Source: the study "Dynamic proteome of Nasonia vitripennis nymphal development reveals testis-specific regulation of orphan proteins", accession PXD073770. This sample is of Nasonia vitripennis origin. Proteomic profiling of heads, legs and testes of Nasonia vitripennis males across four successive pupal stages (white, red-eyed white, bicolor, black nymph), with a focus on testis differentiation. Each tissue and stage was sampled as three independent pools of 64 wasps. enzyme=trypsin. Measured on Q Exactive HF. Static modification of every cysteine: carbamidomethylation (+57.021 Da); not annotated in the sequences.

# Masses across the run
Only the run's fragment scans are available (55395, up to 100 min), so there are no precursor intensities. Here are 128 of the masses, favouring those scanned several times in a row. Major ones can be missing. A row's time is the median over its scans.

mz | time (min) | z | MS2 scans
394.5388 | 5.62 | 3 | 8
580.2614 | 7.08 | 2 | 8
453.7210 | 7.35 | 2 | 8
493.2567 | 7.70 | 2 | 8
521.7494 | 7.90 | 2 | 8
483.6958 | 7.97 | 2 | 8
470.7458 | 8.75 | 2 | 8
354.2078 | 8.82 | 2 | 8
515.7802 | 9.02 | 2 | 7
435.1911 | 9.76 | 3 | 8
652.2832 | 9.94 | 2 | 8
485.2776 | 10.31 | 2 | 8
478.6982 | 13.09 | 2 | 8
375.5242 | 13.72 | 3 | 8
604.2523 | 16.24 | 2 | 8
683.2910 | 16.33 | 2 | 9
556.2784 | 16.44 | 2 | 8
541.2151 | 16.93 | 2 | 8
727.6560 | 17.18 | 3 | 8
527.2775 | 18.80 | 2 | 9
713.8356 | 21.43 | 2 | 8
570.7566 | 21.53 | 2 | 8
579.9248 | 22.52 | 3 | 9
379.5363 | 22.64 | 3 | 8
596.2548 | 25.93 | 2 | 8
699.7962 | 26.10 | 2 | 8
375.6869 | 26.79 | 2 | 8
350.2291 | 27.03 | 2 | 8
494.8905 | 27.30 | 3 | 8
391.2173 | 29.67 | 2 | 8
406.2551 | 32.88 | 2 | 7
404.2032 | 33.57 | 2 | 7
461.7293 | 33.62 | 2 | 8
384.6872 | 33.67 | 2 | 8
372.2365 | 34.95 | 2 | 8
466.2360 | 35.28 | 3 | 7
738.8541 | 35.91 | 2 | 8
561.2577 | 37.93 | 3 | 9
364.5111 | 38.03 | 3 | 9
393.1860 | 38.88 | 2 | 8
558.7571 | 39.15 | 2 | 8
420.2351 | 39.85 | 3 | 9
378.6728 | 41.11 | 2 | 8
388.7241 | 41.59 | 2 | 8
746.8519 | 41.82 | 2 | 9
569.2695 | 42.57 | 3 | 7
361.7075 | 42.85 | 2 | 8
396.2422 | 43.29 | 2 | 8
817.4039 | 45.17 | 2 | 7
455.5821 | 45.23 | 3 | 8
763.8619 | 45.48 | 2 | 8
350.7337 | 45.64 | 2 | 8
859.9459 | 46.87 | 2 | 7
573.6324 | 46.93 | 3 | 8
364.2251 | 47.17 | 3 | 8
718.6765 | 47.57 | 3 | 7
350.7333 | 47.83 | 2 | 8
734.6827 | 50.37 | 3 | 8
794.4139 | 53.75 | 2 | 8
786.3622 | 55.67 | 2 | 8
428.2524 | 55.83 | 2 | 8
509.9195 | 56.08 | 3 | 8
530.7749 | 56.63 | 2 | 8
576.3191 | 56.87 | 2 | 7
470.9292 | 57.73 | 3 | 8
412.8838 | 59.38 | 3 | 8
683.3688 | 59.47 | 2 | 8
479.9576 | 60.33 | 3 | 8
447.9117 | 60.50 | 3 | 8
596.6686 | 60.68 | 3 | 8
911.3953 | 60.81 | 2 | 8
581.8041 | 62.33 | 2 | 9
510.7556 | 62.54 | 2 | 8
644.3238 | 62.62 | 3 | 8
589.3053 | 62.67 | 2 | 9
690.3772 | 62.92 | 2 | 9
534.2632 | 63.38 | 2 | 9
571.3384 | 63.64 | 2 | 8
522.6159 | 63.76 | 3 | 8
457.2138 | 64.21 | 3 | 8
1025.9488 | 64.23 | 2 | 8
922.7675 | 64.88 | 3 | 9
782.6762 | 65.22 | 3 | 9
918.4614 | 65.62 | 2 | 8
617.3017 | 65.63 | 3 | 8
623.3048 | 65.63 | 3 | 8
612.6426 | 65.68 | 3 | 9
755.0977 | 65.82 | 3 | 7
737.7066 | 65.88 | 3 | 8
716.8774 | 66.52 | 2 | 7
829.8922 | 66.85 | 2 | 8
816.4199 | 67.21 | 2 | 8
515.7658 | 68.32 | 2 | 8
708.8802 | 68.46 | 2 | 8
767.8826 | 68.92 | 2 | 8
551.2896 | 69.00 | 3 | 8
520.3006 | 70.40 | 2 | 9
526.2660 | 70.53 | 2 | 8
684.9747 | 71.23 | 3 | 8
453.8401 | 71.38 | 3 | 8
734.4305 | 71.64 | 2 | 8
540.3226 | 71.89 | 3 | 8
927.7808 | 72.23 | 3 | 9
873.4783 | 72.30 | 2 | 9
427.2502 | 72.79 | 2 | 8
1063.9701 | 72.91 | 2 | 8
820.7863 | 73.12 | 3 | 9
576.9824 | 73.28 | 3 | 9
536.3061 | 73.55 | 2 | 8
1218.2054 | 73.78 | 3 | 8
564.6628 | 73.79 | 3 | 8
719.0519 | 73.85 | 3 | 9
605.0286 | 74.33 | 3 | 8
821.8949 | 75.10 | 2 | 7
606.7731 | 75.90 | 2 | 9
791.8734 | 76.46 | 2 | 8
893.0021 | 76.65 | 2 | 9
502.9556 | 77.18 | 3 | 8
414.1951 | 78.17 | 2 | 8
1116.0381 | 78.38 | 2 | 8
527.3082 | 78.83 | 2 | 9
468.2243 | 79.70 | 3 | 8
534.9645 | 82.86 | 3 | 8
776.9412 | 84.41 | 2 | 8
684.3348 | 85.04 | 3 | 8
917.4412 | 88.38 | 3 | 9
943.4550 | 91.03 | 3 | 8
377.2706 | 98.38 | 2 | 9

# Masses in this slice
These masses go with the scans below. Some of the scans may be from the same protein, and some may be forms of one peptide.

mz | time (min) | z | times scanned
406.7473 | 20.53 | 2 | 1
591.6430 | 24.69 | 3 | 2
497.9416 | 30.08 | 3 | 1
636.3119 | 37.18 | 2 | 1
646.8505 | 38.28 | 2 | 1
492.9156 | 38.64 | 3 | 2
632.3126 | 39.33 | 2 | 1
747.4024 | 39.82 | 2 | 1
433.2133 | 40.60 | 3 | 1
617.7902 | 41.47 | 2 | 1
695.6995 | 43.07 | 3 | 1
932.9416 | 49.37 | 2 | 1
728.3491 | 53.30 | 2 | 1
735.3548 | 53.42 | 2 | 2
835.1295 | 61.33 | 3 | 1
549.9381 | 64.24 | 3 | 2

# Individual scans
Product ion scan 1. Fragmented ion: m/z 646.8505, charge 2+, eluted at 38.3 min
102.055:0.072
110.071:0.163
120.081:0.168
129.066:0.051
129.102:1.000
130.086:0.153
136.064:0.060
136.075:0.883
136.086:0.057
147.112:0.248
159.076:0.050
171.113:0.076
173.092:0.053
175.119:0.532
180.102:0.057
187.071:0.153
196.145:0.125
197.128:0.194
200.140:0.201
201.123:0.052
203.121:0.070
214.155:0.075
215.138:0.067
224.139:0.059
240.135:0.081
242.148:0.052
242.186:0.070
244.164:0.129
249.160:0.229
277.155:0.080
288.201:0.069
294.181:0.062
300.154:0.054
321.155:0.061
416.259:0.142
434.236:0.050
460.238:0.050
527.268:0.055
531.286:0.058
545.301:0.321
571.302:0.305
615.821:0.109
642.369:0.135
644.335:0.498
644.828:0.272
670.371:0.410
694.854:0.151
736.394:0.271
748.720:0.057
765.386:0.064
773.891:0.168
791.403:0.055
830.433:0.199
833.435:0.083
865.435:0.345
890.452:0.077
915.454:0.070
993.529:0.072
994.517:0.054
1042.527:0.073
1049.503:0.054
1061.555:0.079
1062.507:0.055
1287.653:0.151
Putative IDs:
1. GELKEYEVIGR - 90%
From: 60S ribosomal protein L18a (100117500, A0A7M7H862)
Ion assignments: imm. E = 102.055, imm. Y = 136.075, a2 = 159.076, y1 = 175.119, b2 = 187.071, b3 = 300.154, b9(2+) = 531.286, y9-NH3(2+) = 545.301, y6 = 736.394, y7 = 865.435, y8 = 993.529, b9 = 1061.555
Probably mixed in: M[+15.9949]RPAVVYGGSNM[+15.9949]VEQLR/3 at m/z 646.99, with y2 = 288.201, y3 = 416.259, b5 = 571.302, b6 = 670.371, y6 = 791.403, b7 = 833.435, b8 = 890.452, y9 = 1049.503

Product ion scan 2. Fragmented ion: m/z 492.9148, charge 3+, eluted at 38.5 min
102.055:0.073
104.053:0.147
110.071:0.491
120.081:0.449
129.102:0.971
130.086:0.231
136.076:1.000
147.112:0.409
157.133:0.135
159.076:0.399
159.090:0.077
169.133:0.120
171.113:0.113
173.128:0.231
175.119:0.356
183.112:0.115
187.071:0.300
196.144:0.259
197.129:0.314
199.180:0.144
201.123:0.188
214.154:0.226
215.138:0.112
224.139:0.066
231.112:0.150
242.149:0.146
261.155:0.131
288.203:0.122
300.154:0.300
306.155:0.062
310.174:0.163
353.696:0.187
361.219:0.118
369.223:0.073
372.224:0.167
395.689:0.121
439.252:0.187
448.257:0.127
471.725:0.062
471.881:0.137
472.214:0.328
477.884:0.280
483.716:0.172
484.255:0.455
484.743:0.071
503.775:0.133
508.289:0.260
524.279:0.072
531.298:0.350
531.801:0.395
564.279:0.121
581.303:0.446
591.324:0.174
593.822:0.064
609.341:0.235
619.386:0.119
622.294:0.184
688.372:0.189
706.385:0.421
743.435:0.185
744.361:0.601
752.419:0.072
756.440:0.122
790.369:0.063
Putative IDs:
1. IQHSSSMPTFSVR - 99%
From: 60S ribosomal protein L18a (100117500, A0A7M7H862)
Ion assignments: imm. M = 104.053, imm. H = 110.071, imm. F = 120.081, y1 = 175.119, a2 = 214.154, b2-H2O = 224.139, b2 = 242.149, y6(2+) = 353.696, y3 = 361.219, y4 = 508.289, y5-H2O = 591.324, y5 = 609.341, b6-H2O = 622.294, y6-H2O = 688.372, y6 = 706.385

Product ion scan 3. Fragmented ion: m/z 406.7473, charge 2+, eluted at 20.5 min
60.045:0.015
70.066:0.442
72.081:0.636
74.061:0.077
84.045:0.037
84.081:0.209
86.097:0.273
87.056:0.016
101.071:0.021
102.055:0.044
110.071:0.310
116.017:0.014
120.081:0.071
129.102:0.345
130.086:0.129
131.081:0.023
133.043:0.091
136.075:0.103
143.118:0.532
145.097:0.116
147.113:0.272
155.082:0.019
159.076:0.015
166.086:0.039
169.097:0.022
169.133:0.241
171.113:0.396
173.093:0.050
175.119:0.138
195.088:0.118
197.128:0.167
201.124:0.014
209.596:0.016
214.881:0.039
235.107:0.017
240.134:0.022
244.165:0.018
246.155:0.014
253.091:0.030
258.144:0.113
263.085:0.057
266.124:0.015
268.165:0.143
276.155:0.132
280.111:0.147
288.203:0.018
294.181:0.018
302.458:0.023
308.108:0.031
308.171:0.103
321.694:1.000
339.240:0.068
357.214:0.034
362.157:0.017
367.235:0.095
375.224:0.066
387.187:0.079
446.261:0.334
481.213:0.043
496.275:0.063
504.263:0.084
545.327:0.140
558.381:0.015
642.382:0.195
Putative IDs:
1. VAPVAVEK - 99%
From: Uncharacterized protein (A0A7M7IMA8)
Ion assignments: imm. P = 70.066, imm. V = 72.081, imm. E-H2O = 84.045, imm. K-NH3 = 84.081, imm. E = 102.055, y1-H2O = 129.102, y1-NH3 = 130.086, a2 = 143.118, y1 = 147.113, internal AP = 169.097, internal PV-CO = 169.133, b2 = 171.113, internal PV = 197.128, y2-H2O = 258.144, b3 = 268.165, y2 = 276.155, y6(2+) = 321.694, a4 = 339.240, y7(2+) = 357.214, b4 = 367.235, y3 = 375.224, y4 = 446.261, internal PVAVE = 496.275, y5 = 545.327, y6 = 642.382

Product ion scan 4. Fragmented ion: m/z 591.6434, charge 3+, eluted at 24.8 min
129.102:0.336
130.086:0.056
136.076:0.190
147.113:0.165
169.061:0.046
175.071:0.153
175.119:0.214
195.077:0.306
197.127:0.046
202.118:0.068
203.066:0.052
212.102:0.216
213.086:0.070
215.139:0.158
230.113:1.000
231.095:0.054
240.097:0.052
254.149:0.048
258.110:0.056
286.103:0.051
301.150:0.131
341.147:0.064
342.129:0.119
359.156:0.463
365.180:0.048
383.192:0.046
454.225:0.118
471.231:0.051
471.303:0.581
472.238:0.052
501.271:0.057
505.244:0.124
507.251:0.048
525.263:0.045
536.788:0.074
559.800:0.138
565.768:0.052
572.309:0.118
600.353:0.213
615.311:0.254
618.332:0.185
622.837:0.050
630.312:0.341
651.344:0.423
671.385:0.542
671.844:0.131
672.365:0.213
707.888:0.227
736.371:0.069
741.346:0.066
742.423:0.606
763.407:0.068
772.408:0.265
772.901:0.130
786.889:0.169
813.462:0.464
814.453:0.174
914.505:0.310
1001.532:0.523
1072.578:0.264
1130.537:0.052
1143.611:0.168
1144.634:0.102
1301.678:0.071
Putative IDs:
1. TQEIGTAASTAAAEPAKR - 99%
From: Uncharacterized protein (A0A7M7IMA8)
Ion assignments: y1 = 175.119, a2 = 202.118, b2-H2O = 212.102, b2-NH3 = 213.086, b2 = 230.113, internal QE-H2O = 240.097, internal QE = 258.110, internal GTAA = 301.150, b3-H2O = 341.147, b3-NH3 = 342.129, b3 = 359.156, b4-H2O = 454.225, y4 = 471.303, b4 = 472.238, y10(2+) = 501.271, y11(2+) = 536.788, y12(2+) = 572.309, y5 = 600.353, y13(2+) = 622.837, b6 = 630.312, y14(2+) = 651.344, y6 = 671.385, y15(2+) = 707.888, y7 = 742.423, y16-H2O(2+) = 763.407, y16(2+) = 772.408, y8 = 813.462, y9 = 914.505, y10 = 1001.532, y11 = 1072.578, y12 = 1143.611, y14 = 1301.678

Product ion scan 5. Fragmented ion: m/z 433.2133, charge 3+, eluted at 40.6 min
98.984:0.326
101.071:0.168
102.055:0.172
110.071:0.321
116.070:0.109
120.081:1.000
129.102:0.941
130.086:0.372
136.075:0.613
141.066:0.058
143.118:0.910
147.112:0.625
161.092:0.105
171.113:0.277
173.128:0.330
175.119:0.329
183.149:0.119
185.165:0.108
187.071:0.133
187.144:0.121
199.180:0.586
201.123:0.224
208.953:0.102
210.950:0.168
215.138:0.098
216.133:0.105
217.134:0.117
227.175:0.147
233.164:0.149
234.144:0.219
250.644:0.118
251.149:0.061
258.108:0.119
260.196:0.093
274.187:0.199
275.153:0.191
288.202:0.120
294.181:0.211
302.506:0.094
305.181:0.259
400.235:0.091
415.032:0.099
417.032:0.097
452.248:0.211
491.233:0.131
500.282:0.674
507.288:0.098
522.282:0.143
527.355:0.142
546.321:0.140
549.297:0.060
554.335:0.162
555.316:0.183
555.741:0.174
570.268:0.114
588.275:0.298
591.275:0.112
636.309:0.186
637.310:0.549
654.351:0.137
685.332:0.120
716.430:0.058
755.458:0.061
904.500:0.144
Putative IDs: none found

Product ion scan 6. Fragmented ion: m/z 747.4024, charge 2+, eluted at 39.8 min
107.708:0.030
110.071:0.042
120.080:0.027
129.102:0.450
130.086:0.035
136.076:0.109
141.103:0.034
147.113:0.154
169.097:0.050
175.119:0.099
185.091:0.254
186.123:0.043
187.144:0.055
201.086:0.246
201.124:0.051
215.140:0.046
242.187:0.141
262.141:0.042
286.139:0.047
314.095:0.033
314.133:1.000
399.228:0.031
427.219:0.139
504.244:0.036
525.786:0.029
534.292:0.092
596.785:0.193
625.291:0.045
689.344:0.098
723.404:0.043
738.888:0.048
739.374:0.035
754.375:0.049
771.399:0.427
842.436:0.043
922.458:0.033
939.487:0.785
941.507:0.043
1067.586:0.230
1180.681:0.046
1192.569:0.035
Putative IDs:
1. [+42.0106]-AAEIKPAPGINQDK - 99%
From: FYVE-type domain-containing protein (A0A7M7QTY2)
Ion assignments: y1-H2O = 129.102, y1-NH3 = 130.086, internal PA-CO = 141.103, y1 = 147.113, internal PA = 169.097, b2 = 185.091, internal AE = 201.086, internal IK = 242.187, y2 = 262.141, a3 = 286.139, b3 = 314.133, b4 = 427.219, y4 = 504.244, y10-NH3(2+) = 525.786, y10(2+) = 534.292, internal PGINQD = 625.291, b7 = 723.404, precursor-NH3(2+) = 738.888, y7-NH3 = 754.375, y7 = 771.399, y8 = 842.436, y9-NH3 = 922.458, y9 = 939.487, y10 = 1067.586, y11 = 1180.681

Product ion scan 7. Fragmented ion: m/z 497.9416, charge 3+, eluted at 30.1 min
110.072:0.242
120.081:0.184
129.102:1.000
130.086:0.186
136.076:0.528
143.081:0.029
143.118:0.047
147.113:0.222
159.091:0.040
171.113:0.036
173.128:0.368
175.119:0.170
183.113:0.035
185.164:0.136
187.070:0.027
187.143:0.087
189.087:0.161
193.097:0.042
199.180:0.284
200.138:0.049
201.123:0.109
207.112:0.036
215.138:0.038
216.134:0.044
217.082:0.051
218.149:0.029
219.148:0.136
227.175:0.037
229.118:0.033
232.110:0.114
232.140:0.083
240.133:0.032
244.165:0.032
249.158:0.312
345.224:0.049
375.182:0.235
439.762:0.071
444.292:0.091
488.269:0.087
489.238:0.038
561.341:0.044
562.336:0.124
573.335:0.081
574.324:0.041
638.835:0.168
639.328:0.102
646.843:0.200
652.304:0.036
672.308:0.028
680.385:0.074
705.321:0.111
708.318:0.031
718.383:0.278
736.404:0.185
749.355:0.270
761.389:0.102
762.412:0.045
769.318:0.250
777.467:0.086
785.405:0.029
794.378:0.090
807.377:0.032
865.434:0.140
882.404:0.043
Against scan 1, this peptide measures about 199.12 Da heavier. The peaks in common include that scan's y1, y6 and y7.
Putative IDs:
1. AKGELKEYEVIGR - 99%
From: 60S ribosomal protein L18a (100117500, A0A7M7H862)
Ion assignments: b3-H2O(2+) = 120.081, imm. Y = 136.076, y1 = 175.119, b2-NH3 = 183.113, b2 = 200.138, y2 = 232.140, b3-NH3 = 240.133, y3 = 345.224, y4 = 444.292, y8-H2O(2+) = 488.269, y5 = 573.335, y11(2+) = 646.843, y6-H2O = 718.383, y6 = 736.404, y7 = 865.434

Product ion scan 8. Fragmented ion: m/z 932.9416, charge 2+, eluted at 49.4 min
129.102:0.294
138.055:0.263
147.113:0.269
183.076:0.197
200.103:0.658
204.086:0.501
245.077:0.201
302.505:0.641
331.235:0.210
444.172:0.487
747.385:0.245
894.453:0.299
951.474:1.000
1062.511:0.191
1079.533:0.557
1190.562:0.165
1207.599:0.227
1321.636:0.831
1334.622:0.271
Putative IDs: unassigned

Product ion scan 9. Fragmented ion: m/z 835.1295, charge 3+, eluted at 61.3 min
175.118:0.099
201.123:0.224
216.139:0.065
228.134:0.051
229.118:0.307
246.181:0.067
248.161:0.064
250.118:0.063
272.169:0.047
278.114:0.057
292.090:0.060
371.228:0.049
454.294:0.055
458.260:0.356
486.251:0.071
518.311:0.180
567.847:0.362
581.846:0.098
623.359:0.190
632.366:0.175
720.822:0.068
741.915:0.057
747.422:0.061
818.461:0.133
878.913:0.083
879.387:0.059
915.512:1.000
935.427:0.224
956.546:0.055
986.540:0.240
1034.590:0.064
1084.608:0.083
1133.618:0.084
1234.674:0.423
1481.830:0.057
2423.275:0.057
Putative IDs: no confident match

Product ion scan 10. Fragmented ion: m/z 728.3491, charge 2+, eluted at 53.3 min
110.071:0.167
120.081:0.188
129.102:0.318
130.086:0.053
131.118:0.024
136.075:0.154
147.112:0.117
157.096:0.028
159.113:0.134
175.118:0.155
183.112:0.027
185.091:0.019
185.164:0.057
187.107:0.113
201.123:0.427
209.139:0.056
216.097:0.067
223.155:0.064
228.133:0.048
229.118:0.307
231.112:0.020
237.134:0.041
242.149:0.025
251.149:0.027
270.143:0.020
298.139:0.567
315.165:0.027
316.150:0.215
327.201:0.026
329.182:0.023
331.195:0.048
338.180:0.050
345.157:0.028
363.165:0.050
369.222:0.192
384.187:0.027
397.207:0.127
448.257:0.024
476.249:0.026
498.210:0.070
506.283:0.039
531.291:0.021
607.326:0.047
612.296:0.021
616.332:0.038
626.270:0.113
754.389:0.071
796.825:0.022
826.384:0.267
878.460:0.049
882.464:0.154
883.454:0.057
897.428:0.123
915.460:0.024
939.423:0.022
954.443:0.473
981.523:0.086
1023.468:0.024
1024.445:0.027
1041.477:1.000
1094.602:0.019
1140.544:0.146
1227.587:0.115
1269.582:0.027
Putative IDs:
1. DLSVSGAVTQCYR - 99%
From: 60S ribosomal protein L18a (100117500, A0A7M7H862)
Ion assignments: imm. Y = 136.075, internal SV-CO = 159.113, y1 = 175.118, internal SV = 187.107, a2 = 201.123, internal SGA = 216.097, internal GAV = 228.133, b2 = 229.118, b3-H2O = 298.139, internal VSGA = 315.165, b3 = 316.150, internal VTQ = 329.182, y2 = 338.180, b4-H2O = 397.207, y3 = 498.210, b7-H2O = 612.296, y4 = 626.270, y6 = 826.384, y7 = 897.428, y8 = 954.443, y9-H2O = 1023.468, y9-NH3 = 1024.445, y9 = 1041.477, y10 = 1140.544, y11 = 1227.587
Probably mixed in: FTNLVQFTHPPR/2 at m/z 728.89, with b3 = 363.165, y3 = 369.222, b4 = 476.249, y4 = 506.283, y5 = 607.326, y8 = 981.523, y9 = 1094.602

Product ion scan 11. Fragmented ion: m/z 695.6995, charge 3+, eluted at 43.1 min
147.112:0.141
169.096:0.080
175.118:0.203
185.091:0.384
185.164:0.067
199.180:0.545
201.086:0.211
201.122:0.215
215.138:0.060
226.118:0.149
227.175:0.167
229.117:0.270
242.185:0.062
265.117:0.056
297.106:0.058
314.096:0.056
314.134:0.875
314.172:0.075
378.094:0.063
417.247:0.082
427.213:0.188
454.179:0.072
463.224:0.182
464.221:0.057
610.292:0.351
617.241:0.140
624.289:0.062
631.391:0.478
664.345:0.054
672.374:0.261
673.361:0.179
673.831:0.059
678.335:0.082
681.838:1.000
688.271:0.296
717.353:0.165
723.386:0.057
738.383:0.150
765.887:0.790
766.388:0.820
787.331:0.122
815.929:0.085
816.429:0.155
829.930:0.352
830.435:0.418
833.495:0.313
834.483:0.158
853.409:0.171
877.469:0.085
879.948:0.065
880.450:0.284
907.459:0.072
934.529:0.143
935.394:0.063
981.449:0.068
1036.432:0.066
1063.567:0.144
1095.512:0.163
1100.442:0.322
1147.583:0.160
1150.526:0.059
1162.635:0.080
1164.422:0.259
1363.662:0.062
Relative to scan 6, the neutral mass is about 591.29 Da heavier. Recurring here: that scan's b2, b3 and b4. Moved by the same mass, divided by the ion's charge: scan 6's y1 to 738.383 (y6 here), y2 to 853.409 (y7 here), y4 to 1095.512 (y9 here), y10(2+) to 829.930 (y15(2+) here).
Putative IDs:
1. [+42.0106]-AAEIKPAPGINQDKFSSNR - 90%
From: FYVE-type domain-containing protein (A0A7M7QTY2)
Ion assignments: y1 = 175.118, b2 = 185.091, internal APG = 226.118, b3 = 314.134, internal AEI = 314.172, b4 = 427.213, y4 = 463.224, y5 = 610.292, y12(2+) = 681.838, y13(2+) = 717.353, y6 = 738.383, y14(2+) = 765.887, y14(2+)+i = 766.388, y15(2+) = 829.930, y15(2+)+i = 830.435, y7 = 853.409, b9 = 877.469, y9 = 1095.512

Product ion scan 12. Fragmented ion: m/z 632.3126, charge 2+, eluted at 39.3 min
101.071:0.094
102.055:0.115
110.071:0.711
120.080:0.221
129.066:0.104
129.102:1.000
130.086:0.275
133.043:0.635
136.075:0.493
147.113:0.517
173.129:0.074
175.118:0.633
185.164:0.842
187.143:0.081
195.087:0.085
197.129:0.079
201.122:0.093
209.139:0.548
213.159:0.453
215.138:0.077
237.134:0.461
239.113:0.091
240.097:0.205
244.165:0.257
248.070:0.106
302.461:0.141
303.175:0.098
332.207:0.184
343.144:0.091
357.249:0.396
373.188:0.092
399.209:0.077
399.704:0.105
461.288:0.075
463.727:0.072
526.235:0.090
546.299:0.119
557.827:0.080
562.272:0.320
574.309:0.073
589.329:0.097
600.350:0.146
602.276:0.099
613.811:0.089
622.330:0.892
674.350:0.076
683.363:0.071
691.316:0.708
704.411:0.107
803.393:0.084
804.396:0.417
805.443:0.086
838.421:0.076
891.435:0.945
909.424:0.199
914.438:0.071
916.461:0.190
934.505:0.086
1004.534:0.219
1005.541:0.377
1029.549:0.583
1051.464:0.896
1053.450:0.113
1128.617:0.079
Putative IDs:
1. VLCSIECVQR - 99%
From: GST C-terminal domain-containing protein (100113635, A0A7M7G3R3)
Ion assignments: imm. Q = 101.071, imm. E = 102.055, imm. C(cam) = 133.043, y1 = 175.118, a2 = 185.164, b2 = 213.159, y2 = 303.175, b3 = 373.188, y8(2+) = 526.235, y4 = 562.272, y5 = 691.316, y6 = 804.396, y7 = 891.435, y8 = 1051.464

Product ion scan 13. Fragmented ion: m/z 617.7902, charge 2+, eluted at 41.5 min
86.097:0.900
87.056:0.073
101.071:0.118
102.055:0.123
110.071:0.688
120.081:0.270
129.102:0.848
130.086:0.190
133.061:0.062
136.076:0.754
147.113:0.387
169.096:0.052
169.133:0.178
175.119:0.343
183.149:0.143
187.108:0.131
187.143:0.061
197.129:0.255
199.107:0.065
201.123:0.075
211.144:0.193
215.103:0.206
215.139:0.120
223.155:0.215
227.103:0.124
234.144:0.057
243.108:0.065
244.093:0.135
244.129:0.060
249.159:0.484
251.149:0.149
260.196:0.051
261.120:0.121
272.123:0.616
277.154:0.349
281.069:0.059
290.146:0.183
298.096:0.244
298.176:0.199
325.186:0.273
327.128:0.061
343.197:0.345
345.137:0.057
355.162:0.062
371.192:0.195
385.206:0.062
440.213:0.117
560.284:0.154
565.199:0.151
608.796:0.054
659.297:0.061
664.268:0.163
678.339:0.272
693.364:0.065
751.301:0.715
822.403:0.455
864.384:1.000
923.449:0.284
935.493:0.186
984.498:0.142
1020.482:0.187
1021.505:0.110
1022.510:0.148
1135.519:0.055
Putative IDs:
1. VDGVISVCDDR - 99%
From: FYVE-type domain-containing protein (A0A7M7QTY2)
Ion assignments: imm. L/I = 86.097, y1 = 175.119, a2 = 187.108, b2 = 215.103, a3 = 244.129, b3 = 272.123, y2 = 290.146, a4 = 343.197, b4 = 371.192, internal DGVI = 385.206, y4 = 565.199, precursor-H2O(2+) = 608.796, y5 = 664.268, y6 = 751.301, y7 = 864.384, y9 = 1020.482, y10 = 1135.519

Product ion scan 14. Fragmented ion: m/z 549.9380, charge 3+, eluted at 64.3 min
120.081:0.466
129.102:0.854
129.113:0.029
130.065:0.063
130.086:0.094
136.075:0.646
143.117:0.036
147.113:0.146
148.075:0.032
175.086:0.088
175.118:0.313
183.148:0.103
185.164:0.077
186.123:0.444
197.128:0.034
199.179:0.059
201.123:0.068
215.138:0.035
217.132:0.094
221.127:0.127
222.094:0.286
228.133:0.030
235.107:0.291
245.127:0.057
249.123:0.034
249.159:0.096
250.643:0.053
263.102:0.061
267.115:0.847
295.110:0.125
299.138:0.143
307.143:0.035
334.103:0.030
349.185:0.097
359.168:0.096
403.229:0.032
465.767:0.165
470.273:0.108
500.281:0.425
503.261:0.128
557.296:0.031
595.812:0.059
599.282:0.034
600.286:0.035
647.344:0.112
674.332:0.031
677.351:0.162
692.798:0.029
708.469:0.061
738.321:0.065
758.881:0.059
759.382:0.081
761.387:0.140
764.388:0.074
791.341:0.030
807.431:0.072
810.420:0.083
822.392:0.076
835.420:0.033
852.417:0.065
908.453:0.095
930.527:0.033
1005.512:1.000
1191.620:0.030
Putative IDs: none found

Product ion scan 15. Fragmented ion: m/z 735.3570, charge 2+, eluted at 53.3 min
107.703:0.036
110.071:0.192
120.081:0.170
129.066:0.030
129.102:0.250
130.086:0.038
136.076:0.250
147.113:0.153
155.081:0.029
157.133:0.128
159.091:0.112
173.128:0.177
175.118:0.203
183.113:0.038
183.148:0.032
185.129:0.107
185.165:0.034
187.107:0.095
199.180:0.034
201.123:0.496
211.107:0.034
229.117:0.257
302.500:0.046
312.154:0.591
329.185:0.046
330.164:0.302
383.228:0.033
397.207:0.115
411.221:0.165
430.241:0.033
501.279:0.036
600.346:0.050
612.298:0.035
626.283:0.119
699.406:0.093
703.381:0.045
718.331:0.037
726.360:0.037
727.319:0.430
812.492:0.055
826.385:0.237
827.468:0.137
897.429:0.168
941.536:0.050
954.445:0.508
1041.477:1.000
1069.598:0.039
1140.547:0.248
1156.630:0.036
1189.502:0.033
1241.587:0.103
Putative IDs:
1. DLTVSGAVTQCYR - 99%
From: a variant or close relative of 60S ribosomal protein L18a (100117500, A0A7M7H862)
Ion assignments: internal GA = 129.066, imm. Y = 136.076, y1 = 175.118, internal VS = 187.107, a2 = 201.123, b2-H2O = 211.107, b2 = 229.117, b3-H2O = 312.154, b3 = 330.164, b4-H2O = 411.221, y11-H2O(2+) = 612.298, precursor-H2O(2+) = 726.360, y5 = 727.319, y6 = 826.385, y7 = 897.429, y8 = 954.445, y9 = 1041.477, y10 = 1140.547, y11 = 1241.587

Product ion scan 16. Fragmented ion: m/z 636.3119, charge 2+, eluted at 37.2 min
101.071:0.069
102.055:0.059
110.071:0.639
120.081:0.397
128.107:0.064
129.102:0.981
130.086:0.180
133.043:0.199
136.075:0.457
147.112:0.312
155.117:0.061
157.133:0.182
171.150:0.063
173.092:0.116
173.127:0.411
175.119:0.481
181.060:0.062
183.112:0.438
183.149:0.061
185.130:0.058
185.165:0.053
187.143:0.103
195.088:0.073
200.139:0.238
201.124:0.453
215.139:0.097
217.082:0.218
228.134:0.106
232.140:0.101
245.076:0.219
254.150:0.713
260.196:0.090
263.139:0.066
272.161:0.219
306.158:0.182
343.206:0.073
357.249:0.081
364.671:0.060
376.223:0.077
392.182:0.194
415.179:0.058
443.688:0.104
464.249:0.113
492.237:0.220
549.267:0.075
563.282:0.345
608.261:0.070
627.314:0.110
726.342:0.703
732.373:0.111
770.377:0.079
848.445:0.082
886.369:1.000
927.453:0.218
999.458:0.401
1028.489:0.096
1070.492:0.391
Putative IDs:
1. VTALCYASTER selected as M+1 - 99%
From: FYVE-type domain-containing protein (A0A7M7QTY2)
Ion assignments: imm. E = 102.055, imm. C(cam) = 133.043, imm. Y = 136.075, internal AL-CO = 157.133, internal TA = 173.092, a2 = 173.127, y1 = 175.119, b2-H2O = 183.112, internal AL = 185.130, b2 = 201.124, b3-H2O = 254.150, b3 = 272.161, y7(2+) = 443.688, y4 = 492.237, y5 = 563.282, y6 = 726.342, y7 = 886.369, y8 = 999.458, y9 = 1070.492

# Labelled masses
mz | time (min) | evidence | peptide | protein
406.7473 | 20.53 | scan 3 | VAPVAVEK | Uncharacterized protein (A0A7M7IMA8)
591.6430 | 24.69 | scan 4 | TQEIGTAASTAAAEPAKR | Uncharacterized protein (A0A7M7IMA8)
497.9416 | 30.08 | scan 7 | AKGELKEYEVIGR | 60S ribosomal protein L18a (A0A7M7H862)
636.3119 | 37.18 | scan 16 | VTALCYASTER selected as M+1 | FYVE-type domain-containing protein (A0A7M7QTY2)
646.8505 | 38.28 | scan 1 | GELKEYEVIGR | 60S ribosomal protein L18a (A0A7M7H862)
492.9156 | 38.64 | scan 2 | IQHSSSMPTFSVR | 60S ribosomal protein L18a (A0A7M7H862)
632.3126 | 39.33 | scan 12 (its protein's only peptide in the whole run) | VLCSIECVQR | GST C-terminal domain-containing protein (A0A7M7G3R3) (rests on one peptide)
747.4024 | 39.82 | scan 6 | [+42.0106]-AAEIKPAPGINQDK | FYVE-type domain-containing protein (A0A7M7QTY2)
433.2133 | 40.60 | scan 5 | not assigned | -
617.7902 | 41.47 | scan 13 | VDGVISVCDDR | FYVE-type domain-containing protein (A0A7M7QTY2)
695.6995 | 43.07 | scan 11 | [+42.0106]-AAEIKPAPGINQDKFSSNR | FYVE-type domain-containing protein (A0A7M7QTY2)
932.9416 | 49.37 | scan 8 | not assigned | -
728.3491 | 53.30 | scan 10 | DLSVSGAVTQCYR | 60S ribosomal protein L18a (A0A7M7H862)
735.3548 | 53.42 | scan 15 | DLTVSGAVTQCYR | a variant or close relative of 60S ribosomal protein L18a (A0A7M7H862)
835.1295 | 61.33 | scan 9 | not assigned | -
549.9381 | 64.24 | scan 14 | not assigned | -

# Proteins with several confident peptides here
- Scans 1, 2, 7, 10 and 15: 5 peptides of 60S ribosomal protein L18a (100117500, A0A7M7H862) or of its close relatives.
- Scans 3 and 4: 2 peptides of Uncharacterized protein (A0A7M7IMA8). These scans cover residues 301-318 and 383-390 of its 524 residues.
- Scans 6, 11, 13 and 16: 4 peptides of FYVE-type domain-containing protein (A0A7M7QTY2). These scans cover residues 2-20, 44-54 and 253-263 of its 408 residues.